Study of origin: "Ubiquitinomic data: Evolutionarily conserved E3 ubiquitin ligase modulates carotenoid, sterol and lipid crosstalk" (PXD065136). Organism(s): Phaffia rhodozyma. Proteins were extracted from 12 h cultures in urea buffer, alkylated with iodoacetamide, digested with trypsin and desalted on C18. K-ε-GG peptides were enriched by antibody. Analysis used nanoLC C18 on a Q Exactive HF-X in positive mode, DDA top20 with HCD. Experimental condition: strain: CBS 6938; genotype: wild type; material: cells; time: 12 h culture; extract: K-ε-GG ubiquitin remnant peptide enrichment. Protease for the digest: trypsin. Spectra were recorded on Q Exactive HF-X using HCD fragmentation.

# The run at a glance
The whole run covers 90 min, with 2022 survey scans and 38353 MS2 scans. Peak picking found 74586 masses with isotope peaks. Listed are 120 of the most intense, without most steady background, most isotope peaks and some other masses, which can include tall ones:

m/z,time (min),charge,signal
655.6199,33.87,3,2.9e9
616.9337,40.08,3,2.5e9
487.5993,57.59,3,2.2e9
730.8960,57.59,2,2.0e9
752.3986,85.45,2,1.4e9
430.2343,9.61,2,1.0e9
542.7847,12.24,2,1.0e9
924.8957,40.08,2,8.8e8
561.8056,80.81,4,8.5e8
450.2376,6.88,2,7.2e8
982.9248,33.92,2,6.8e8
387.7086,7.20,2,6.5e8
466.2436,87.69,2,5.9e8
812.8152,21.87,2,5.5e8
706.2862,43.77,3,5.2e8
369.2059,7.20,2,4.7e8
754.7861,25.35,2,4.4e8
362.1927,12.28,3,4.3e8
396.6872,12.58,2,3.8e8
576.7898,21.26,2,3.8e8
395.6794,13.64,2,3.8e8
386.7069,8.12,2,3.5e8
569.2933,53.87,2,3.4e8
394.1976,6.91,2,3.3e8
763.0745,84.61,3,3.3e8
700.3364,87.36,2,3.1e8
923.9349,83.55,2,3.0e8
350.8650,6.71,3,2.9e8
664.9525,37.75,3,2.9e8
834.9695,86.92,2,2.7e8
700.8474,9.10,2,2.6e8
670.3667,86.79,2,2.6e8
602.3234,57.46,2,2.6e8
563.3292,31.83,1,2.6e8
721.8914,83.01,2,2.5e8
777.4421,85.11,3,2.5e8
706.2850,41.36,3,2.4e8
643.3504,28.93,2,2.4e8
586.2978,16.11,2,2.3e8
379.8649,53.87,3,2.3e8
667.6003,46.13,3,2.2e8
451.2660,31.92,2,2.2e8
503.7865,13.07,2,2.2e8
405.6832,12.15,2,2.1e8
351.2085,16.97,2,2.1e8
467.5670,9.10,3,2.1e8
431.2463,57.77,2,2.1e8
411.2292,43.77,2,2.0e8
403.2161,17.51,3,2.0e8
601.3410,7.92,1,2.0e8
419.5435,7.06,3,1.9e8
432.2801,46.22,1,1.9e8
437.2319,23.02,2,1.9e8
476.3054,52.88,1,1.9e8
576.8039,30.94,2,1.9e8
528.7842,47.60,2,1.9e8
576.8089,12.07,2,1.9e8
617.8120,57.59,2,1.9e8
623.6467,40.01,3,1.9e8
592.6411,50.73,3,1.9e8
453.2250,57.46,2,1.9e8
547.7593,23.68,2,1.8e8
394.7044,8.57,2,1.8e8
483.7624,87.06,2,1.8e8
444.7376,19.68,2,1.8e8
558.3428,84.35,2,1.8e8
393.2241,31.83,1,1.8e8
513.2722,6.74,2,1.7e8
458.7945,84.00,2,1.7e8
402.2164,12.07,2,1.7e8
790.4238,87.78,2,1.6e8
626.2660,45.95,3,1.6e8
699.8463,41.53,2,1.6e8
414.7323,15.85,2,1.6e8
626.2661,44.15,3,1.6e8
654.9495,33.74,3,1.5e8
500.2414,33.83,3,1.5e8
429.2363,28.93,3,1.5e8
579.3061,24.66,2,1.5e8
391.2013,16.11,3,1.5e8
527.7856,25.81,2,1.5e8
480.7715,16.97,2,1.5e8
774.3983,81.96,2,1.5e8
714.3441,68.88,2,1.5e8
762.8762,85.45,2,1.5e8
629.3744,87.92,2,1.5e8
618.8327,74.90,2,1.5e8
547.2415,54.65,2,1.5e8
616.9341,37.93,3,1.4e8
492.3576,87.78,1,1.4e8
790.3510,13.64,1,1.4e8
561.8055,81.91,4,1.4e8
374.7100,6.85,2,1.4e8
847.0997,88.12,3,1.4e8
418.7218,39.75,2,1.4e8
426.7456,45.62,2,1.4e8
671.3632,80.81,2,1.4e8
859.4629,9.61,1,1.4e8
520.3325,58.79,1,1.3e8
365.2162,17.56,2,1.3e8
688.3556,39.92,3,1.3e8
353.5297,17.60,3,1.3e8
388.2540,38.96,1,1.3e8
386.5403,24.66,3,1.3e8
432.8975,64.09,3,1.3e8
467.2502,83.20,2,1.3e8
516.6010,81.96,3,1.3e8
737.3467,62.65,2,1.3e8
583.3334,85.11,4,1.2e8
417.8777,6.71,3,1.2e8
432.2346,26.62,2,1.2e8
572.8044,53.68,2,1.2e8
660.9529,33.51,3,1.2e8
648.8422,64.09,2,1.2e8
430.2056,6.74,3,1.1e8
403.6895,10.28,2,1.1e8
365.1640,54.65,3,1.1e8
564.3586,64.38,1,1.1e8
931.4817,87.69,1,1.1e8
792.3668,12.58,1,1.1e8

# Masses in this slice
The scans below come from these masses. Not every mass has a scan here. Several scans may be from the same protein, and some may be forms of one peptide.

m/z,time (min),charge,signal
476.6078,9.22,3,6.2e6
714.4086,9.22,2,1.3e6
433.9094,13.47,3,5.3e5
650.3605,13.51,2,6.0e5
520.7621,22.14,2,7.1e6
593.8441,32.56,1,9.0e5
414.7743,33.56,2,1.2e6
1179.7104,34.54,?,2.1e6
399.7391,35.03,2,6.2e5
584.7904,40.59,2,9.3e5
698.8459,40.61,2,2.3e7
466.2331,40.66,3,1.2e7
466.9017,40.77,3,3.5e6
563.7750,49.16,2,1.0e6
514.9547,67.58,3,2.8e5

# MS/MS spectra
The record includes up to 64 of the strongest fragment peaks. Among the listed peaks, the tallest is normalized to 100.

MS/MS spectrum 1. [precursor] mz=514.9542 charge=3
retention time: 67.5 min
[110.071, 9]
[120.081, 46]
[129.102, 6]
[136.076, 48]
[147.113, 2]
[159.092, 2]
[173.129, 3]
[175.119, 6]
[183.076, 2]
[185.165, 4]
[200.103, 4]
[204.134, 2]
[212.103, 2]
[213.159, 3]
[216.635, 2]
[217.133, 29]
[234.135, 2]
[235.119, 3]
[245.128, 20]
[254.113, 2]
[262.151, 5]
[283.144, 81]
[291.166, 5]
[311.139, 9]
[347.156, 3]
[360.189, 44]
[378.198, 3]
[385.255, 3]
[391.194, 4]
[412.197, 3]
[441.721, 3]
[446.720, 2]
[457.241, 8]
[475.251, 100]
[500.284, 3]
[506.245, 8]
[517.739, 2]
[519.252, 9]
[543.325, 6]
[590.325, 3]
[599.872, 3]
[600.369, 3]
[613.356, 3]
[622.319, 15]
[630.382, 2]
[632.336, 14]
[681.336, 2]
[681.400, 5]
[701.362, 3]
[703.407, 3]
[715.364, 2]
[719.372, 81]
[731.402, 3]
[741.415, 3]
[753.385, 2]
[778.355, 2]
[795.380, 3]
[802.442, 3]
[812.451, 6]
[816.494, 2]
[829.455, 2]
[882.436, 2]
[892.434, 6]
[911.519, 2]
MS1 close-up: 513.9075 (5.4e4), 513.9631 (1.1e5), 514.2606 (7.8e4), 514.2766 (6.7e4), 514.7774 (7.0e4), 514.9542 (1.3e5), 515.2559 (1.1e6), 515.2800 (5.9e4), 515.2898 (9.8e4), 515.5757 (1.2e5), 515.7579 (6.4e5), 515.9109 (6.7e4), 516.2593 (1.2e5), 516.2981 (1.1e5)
Likeliest peptide: KIEELQAVIQESR, 90%
Fragment matches: {"y1+": 175.119, "y2+": 262.151, "y3+": 391.194, "y8-NH3++": 457.241, "y4+": 519.252, "b5+": 613.356, "y5+": 632.336, "y6+": 731.402, "b6+": 741.415, "y7+": 802.442, "b7+": 812.451, "b8+": 911.519}
Another precursor seems to contribute: FYPFPSSGK, 2+, precursor 515.26. Ions: y1+ 147.113, y2+ 204.134, y3+ 291.166, b2+ 311.139, y4+ 378.198, y5+ 475.251, y6+ 622.319, y7+ 719.372, y8+ 882.436

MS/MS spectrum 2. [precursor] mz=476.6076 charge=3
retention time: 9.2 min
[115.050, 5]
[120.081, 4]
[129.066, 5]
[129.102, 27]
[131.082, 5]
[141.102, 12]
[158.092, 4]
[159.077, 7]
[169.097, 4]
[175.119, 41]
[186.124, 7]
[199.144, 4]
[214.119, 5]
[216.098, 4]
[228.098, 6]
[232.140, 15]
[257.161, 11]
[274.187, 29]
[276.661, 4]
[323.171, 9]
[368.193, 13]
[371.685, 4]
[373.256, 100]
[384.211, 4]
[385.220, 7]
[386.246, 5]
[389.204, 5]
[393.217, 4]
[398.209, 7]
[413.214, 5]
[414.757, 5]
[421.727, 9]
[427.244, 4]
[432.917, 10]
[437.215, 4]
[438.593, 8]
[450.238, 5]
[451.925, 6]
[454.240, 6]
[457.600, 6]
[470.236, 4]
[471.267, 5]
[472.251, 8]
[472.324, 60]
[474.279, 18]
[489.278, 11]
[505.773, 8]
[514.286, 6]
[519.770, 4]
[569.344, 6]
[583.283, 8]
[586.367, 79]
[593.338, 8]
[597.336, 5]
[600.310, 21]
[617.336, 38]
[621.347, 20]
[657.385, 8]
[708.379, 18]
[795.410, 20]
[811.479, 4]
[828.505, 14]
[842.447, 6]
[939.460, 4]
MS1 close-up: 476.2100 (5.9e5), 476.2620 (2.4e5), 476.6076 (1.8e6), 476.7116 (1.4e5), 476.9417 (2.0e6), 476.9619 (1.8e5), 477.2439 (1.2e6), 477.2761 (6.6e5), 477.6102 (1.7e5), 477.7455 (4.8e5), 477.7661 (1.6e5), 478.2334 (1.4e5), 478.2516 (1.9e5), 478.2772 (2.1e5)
Likeliest peptide: KGAQSQK[+114.0429]NVVVR, 99%
Fragment matches: {"b3-H2O++": 120.081, "internal GA": 129.066, "y1-NH3+": 158.092, "b2-NH3+": 169.097, "y1+": 175.119, "b2+": 186.124, "internal VV": 199.144, "internal NV": 214.119, "internal QS": 216.098, "b3+": 257.161, "y2+": 274.187, "b4-NH3+": 368.193, "y3+": 373.256, "b4+": 385.220, "b7-NH3++": 413.214, "y6++": 414.757, "b7++": 421.727, "b5-H2O+": 454.240, "b8-NH3++": 470.236, "b5+": 472.251, "y4+": 472.324, "b9-NH3++": 519.770, "y5-NH3+": 569.344, "b6-NH3+": 583.283, "y5+": 586.367, "b6+": 600.310, "y6-NH3+": 811.479, "y6+": 828.505, "b7+": 842.447, "b8-NH3+": 939.460}

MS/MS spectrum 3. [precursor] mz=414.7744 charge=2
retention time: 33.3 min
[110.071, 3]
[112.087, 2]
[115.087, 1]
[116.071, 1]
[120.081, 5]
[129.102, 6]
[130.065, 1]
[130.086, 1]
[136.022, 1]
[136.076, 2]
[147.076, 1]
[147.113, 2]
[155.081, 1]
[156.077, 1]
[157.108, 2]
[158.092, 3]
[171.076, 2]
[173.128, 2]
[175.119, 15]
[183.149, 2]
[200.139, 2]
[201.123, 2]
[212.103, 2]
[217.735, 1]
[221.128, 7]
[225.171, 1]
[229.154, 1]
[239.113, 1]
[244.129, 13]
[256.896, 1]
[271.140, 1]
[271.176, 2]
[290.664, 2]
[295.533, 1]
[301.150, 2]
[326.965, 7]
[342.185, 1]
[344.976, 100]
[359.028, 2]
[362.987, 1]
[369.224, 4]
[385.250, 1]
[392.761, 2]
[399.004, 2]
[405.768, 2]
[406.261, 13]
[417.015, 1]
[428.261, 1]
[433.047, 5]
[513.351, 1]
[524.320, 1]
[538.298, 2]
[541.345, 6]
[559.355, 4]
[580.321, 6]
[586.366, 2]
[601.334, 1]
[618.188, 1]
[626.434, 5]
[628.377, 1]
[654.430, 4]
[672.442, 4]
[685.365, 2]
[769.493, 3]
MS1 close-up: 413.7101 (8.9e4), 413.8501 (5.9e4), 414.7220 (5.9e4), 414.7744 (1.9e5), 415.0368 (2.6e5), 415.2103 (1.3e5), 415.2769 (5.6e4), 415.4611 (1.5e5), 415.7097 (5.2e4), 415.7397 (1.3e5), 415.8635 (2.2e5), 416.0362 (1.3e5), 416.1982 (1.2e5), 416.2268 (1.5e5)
Likeliest peptide: RLGTLLR, 95%
Fragment matches: {"immonium R-NH3": 112.087, "y1-H2O+": 157.108, "y1-NH3+": 158.092, "y1+": 175.119, "b5++": 271.176, "parent-H2O++": 405.768, "parent-NH3++": 406.261, "b4+": 428.261, "a5+": 513.351, "b5-NH3+": 524.320, "b5+": 541.345, "y5+": 559.355, "a6+": 626.434, "b6+": 654.430, "y6+": 672.442}

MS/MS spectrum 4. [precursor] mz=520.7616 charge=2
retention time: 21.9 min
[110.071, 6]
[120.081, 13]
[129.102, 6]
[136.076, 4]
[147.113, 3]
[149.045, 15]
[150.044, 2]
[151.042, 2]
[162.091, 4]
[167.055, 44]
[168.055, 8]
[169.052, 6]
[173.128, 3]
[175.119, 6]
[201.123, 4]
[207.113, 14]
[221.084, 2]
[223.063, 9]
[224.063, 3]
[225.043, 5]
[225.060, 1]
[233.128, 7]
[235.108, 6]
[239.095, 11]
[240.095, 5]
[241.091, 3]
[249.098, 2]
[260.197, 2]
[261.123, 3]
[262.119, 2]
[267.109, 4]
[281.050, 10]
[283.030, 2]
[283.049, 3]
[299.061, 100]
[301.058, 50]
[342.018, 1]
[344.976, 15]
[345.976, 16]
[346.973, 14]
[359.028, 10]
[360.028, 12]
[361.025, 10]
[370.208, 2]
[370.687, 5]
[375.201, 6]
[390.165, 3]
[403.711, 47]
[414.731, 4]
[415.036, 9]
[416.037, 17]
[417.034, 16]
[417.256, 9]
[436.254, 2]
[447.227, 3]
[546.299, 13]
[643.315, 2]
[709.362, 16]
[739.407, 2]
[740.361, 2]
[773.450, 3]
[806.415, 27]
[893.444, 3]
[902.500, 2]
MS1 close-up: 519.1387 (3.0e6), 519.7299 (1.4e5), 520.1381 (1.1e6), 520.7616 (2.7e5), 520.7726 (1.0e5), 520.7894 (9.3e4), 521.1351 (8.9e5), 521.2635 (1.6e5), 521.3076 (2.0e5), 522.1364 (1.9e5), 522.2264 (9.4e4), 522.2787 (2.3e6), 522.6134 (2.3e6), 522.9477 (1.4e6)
Likeliest peptide: FSPYEK[+114.0429]R, 99%
Fragment matches: {"immonium F": 120.081, "immonium Y": 136.076, "y1+": 175.119, "a2+": 207.113, "b2+": 235.108, "internal PYE": 390.165, "y5++": 403.711, "y2+": 417.256, "y6++": 447.227, "y3+": 546.299, "y4+": 709.362, "y5+": 806.415, "y6+": 893.444}

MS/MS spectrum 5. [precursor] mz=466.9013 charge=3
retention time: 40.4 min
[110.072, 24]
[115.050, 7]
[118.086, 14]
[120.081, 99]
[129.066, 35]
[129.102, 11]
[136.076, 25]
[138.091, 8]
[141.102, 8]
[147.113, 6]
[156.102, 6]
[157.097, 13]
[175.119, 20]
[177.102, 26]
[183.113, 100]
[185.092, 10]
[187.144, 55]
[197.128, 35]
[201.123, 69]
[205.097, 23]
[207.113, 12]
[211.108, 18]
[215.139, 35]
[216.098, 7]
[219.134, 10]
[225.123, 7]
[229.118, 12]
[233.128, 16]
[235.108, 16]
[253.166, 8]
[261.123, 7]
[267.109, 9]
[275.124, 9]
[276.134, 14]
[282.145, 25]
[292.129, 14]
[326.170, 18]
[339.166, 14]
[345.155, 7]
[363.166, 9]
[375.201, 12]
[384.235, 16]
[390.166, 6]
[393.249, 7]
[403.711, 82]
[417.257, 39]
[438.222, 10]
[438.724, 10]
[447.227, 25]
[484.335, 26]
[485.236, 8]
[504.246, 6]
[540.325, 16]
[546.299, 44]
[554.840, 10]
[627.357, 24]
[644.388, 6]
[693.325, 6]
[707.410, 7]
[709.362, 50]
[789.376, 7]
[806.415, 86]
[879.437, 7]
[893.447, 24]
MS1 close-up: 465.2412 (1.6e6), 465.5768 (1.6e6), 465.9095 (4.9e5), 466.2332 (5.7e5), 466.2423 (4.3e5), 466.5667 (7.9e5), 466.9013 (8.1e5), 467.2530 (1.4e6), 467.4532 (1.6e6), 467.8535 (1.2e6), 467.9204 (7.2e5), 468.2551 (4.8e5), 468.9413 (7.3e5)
Likeliest peptide: EVAGFSPYEK[+114.0429]R isolated at M+2, 99%
Fragment matches: {"immonium F": 120.081, "internal AG": 129.066, "immonium Y": 136.076, "internal SP-CO": 157.097, "y1+": 175.119, "internal GF-CO": 177.102, "internal SP": 185.092, "a2+": 201.123, "internal GF": 205.097, "internal FS-CO": 207.113, "b2-H2O+": 211.108, "b2+": 229.118, "internal PY-CO": 233.128, "internal FS": 235.108, "internal PY": 261.123, "internal AGF": 276.134, "b3-H2O+": 282.145, "internal GFS": 292.129, "b4-H2O+": 339.166, "internal AGFS": 363.166, "internal VAGF": 375.201, "internal PYE": 390.166, "y5++": 403.711, "y2+": 417.257, "y6-H2O++": 438.222, "y6-H2O++ isotope": 438.724, "y6++": 447.227, "b5+": 504.246, "y3+": 546.299, "y4+": 709.362, "y5+": 806.415, "y6+": 893.447}

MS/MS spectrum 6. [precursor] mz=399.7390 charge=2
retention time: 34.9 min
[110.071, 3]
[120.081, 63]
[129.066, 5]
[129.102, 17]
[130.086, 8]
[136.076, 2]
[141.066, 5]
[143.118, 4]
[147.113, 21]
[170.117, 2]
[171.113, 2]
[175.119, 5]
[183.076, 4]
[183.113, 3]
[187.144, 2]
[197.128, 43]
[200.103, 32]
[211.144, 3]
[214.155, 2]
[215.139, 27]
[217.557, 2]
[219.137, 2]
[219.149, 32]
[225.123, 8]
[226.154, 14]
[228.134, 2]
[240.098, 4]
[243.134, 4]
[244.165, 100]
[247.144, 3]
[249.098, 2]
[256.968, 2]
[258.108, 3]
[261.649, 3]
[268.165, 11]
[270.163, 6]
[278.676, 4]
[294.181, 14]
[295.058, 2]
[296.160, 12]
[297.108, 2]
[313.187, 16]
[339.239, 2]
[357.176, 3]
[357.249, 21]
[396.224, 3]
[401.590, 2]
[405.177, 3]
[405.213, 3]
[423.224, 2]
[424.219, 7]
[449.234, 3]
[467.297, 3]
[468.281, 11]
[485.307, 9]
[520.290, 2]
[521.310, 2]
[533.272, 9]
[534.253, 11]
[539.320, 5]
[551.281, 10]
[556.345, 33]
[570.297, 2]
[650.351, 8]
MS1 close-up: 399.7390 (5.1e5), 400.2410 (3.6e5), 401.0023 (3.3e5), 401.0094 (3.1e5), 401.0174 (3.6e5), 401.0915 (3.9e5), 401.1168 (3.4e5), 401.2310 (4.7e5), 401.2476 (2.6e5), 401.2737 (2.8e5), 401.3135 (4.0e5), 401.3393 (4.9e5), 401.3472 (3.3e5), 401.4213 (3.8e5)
Likeliest peptide: ELAQIPK, 95%
Fragment matches: {"y1-H2O+": 129.102, "y1-NH3+": 130.086, "y1+": 147.113, "internal AQ": 200.103, "internal IP": 211.144, "a2+": 215.139, "b2-H2O+": 225.123, "y2-H2O+": 226.154, "b2+": 243.134, "y2+": 244.165, "y5-NH3++": 270.163, "y5++": 278.676, "b3-H2O+": 296.160, "internal LAQ": 313.187, "y3-H2O+": 339.239, "y3+": 357.249, "b4-H2O+": 424.219, "y4-H2O+": 467.297, "y4-NH3+": 468.281, "y4+": 485.307, "y5-NH3+": 539.320, "y5+": 556.345}

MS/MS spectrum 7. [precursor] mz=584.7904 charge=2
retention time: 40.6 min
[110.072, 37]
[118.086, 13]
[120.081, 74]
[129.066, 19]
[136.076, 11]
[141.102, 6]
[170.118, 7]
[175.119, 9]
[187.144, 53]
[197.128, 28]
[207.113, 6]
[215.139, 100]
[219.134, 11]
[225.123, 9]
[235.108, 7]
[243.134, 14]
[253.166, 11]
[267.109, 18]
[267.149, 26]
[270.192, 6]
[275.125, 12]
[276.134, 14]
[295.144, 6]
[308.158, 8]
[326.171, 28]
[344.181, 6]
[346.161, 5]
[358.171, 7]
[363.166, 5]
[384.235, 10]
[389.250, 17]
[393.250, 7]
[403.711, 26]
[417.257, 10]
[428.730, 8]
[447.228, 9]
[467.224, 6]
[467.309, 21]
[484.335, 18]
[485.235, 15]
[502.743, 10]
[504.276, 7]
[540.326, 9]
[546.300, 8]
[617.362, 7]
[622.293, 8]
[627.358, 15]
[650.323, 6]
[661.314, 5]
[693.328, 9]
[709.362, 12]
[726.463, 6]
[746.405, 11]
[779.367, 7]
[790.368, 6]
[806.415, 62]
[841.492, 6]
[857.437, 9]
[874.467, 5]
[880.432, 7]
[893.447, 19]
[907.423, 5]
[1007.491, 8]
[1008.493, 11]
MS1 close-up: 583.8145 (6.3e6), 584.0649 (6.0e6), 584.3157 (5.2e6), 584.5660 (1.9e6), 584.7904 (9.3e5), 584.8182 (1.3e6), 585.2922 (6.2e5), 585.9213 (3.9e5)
Relative to scan 4, this peptide measures about 128.06 Da heavier. Recurring here: that scan's y1+, y2+, y3+, y4+, y5+, y5++, y6+ and y6++. Shifted by that mass: scan 4's b2+ to 363.166 (b4+ here).
Likeliest peptide: AGFSPYEK[+114.0429]R, 99%
Fragment matches: {"immonium F": 120.081, "b2+": 129.066, "immonium Y": 136.076, "y1+": 175.119, "b3+": 276.134, "b4+": 363.166, "y5++": 403.711, "y2+": 417.257, "y6++": 447.228, "y3+": 546.300, "y4+": 709.362, "y5+": 806.415, "y6+": 893.447}

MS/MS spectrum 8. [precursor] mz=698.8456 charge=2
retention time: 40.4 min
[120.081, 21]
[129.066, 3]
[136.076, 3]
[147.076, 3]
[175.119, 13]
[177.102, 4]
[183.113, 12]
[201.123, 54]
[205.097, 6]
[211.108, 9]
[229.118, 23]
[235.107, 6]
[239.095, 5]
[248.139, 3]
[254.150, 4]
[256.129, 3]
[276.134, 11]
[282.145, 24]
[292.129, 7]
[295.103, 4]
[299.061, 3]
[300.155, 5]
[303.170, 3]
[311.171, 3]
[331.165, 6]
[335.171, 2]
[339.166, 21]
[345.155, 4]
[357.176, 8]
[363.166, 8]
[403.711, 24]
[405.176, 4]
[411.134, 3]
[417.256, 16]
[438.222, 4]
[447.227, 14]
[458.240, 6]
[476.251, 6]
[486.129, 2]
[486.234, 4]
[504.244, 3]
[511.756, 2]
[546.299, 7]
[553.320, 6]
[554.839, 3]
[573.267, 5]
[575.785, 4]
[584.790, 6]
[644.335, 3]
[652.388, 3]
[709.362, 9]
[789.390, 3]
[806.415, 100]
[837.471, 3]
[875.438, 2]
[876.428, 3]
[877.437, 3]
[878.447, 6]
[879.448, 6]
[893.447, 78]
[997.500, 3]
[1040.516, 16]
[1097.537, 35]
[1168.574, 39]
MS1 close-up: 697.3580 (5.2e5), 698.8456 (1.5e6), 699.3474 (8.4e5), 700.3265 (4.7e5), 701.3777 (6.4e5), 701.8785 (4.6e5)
Against scan 7, the neutral mass is about 228.11 Da heavier. The peaks in common include scan 7's y1+, y2+, y3+, y4+, y5+, y5++, y6+ and y6++. Shifted by that mass: scan 7's b2+ to 357.176 (b4+ here), b3+ to 504.244 (b5+ here).
Likeliest peptide: EVAGFSPYEK[+114.0429]R, 99%
Fragment matches: {"immonium F": 120.081, "internal AG": 129.066, "immonium Y": 136.076, "y1+": 175.119, "internal GF-CO": 177.102, "a2+": 201.123, "internal GF": 205.097, "b2-H2O+": 211.108, "b2+": 229.118, "internal FS": 235.107, "internal AGF": 276.134, "b3-H2O+": 282.145, "internal GFS": 292.129, "b3+": 300.155, "b4-H2O+": 339.166, "b4+": 357.176, "internal AGFS": 363.166, "y5++": 403.711, "y2+": 417.256, "y6-H2O++": 438.222, "y6++": 447.227, "a5+": 476.251, "b5-H2O+": 486.234, "b5+": 504.244, "y7-H2O++": 511.756, "y3+": 546.299, "b6-H2O+": 573.267, "y9-H2O++": 575.785, "y9++": 584.790, "y4+": 709.362, "y5-NH3+": 789.390, "y5+": 806.415, "y6-H2O+": 875.438, "y6-NH3+": 876.428, "y6-NH3+ isotope": 877.437, "y6+": 893.447, "y7+": 1040.516, "y8+": 1097.537, "y9+": 1168.574}

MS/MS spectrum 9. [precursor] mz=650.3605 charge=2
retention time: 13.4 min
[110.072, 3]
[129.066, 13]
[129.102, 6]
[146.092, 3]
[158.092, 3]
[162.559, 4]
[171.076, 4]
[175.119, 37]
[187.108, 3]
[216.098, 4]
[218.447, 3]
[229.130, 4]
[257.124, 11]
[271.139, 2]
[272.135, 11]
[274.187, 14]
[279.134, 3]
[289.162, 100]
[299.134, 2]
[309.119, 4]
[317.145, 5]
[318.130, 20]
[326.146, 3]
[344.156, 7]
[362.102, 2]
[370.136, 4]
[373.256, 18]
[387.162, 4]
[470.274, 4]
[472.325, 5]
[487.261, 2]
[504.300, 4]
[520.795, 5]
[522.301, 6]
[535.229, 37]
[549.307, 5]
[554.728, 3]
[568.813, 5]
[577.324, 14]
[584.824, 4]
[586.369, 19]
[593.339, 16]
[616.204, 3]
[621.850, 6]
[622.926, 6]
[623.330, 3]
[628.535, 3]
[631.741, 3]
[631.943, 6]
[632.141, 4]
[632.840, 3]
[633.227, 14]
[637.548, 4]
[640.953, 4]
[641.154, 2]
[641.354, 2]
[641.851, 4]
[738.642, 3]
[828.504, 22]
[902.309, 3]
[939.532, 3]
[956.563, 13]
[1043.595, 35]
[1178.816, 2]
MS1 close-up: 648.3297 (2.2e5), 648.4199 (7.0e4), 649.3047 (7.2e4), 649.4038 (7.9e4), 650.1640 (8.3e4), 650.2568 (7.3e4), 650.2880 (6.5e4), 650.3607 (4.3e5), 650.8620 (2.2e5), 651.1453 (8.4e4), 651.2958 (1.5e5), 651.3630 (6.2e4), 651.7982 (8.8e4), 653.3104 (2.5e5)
Compared with scan 2, the neutral mass is about 128.09 Da lighter. Shared peaks include that scan's y1+, y2+, y3+, y4+, y5+ and y6+. Moved by the same mass: scan 2's b3+ to 129.066 (b2+ here), b4+ to 257.124 (b3+ here), b5+ to 344.156 (b4+ here).
Likeliest peptide: GAQSQK[+114.0429]NVVVR, 99%
Fragment matches: {"b2+": 129.066, "y1-NH3+": 158.092, "y1+": 175.119, "internal QS": 216.098, "a3+": 229.130, "b3+": 257.124, "y2+": 274.187, "b4-H2O+": 326.146, "b4+": 344.156, "y3+": 373.256, "y7-NH3++": 470.274, "y4+": 472.325, "y8++": 522.301, "y9-H2O++": 577.324, "y5+": 586.369, "y10++": 621.850, "parent-H2O++": 641.354, "parent-NH3++": 641.851, "y6+": 828.504, "y7-NH3+": 939.532, "y7+": 956.563, "y8+": 1043.595}

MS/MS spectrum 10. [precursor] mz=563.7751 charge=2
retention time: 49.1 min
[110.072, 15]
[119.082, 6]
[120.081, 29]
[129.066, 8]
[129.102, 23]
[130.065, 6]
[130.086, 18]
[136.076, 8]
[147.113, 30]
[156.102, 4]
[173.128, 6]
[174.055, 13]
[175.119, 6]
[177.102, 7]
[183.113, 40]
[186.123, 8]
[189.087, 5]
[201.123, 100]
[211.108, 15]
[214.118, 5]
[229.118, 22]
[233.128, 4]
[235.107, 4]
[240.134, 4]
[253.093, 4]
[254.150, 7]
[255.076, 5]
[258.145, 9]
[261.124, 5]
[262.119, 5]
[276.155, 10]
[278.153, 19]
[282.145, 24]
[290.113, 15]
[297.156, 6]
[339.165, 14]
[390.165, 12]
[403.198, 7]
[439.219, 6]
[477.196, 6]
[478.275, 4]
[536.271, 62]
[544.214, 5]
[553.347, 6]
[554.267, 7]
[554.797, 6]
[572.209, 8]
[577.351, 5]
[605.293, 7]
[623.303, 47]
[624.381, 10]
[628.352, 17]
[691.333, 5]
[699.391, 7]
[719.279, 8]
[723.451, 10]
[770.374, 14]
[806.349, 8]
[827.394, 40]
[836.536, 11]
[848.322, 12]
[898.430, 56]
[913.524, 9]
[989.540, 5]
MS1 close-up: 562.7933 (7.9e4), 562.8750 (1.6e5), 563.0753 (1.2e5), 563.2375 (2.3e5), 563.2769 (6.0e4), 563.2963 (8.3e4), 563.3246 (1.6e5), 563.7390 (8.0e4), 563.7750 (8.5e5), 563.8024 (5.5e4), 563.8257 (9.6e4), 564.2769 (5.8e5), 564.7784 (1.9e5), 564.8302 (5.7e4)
Compared with scan 8, this peptide measures about 270.14 Da lighter. Recurring here: scan 8's b2+. Shifted by that mass: scan 8's y2+ to 147.113 (y1+ here), y3+ to 276.155 (y2+ here), y4+ to 439.219 (y3+ here), y5+ to 536.271 (y4+ here), y6+ to 623.303 (y5+ here).
Likeliest peptide: EVAGFSPYEK, 99%
Fragment matches: {"immonium F": 120.081, "internal AG": 129.066, "y1-H2O+": 129.102, "y1-NH3+": 130.086, "immonium Y": 136.076, "y1+": 147.113, "a2+": 201.123, "b2-H2O+": 211.108, "b2+": 229.118, "internal PY-CO": 233.128, "internal FS": 235.107, "y2-H2O+": 258.145, "internal PY": 261.124, "y2+": 276.155, "b3-H2O+": 282.145, "b4-H2O+": 339.165, "internal PYE": 390.165, "y3+": 439.219, "internal SPYE": 477.196, "y4+": 536.271, "y5-H2O+": 605.293, "y5+": 623.303, "y6+": 770.374, "y7+": 827.394, "y8+": 898.430}

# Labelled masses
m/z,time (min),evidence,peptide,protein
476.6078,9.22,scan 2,KGAQSQK[+114.0429]NVVVR,60S ribosomal protein L36 (A0A0F7SLD4)
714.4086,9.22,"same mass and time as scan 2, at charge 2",KGAQSQK[+114.0429]NVVVR,60S ribosomal protein L36 (A0A0F7SLD4)
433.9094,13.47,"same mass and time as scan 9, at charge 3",GAQSQK[+114.0429]NVVVR,60S ribosomal protein L36 (A0A0F7SLD4)
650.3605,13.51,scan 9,GAQSQK[+114.0429]NVVVR,60S ribosomal protein L36 (A0A0F7SLD4)
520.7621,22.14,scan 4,FSPYEK[+114.0429]R,60S ribosomal protein L36 (A0A0F7SLD4)
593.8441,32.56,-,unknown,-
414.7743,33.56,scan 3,RLGTLLR,60S ribosomal protein L36 (A0A0F7SLD4)
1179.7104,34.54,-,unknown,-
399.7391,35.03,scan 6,ELAQIPK,60S ribosomal protein L36 (A0A0F7SLD4)
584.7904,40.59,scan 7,AGFSPYEK[+114.0429]R,60S ribosomal protein L36 (A0A0F7SLD4)
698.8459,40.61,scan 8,EVAGFSPYEK[+114.0429]R,60S ribosomal protein L36 (A0A0F7SLD4)
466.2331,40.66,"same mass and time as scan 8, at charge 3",EVAGFSPYEK[+114.0429]R,60S ribosomal protein L36 (A0A0F7SLD4)
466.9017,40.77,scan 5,EVAGFSPYEK[+114.0429]R isolated at M+2,60S ribosomal protein L36 (A0A0F7SLD4)
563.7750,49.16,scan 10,EVAGFSPYEK,60S ribosomal protein L36 (A0A0F7SLD4)
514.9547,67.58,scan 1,KIEELQAVIQESR,60S ribosomal protein L36 (A0A0F7SLD4)

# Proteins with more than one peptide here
- Scans 1, 2, 3, 4, 5, 6, 7, 8, 9 and 10: 9 peptides of 60S ribosomal protein L36 (A0A0F7SLD4, Phaffia rhodozyma). These scans cover residues 17-23, 31-42, 47-57, 77-83 and 87-99 of its 102 residues.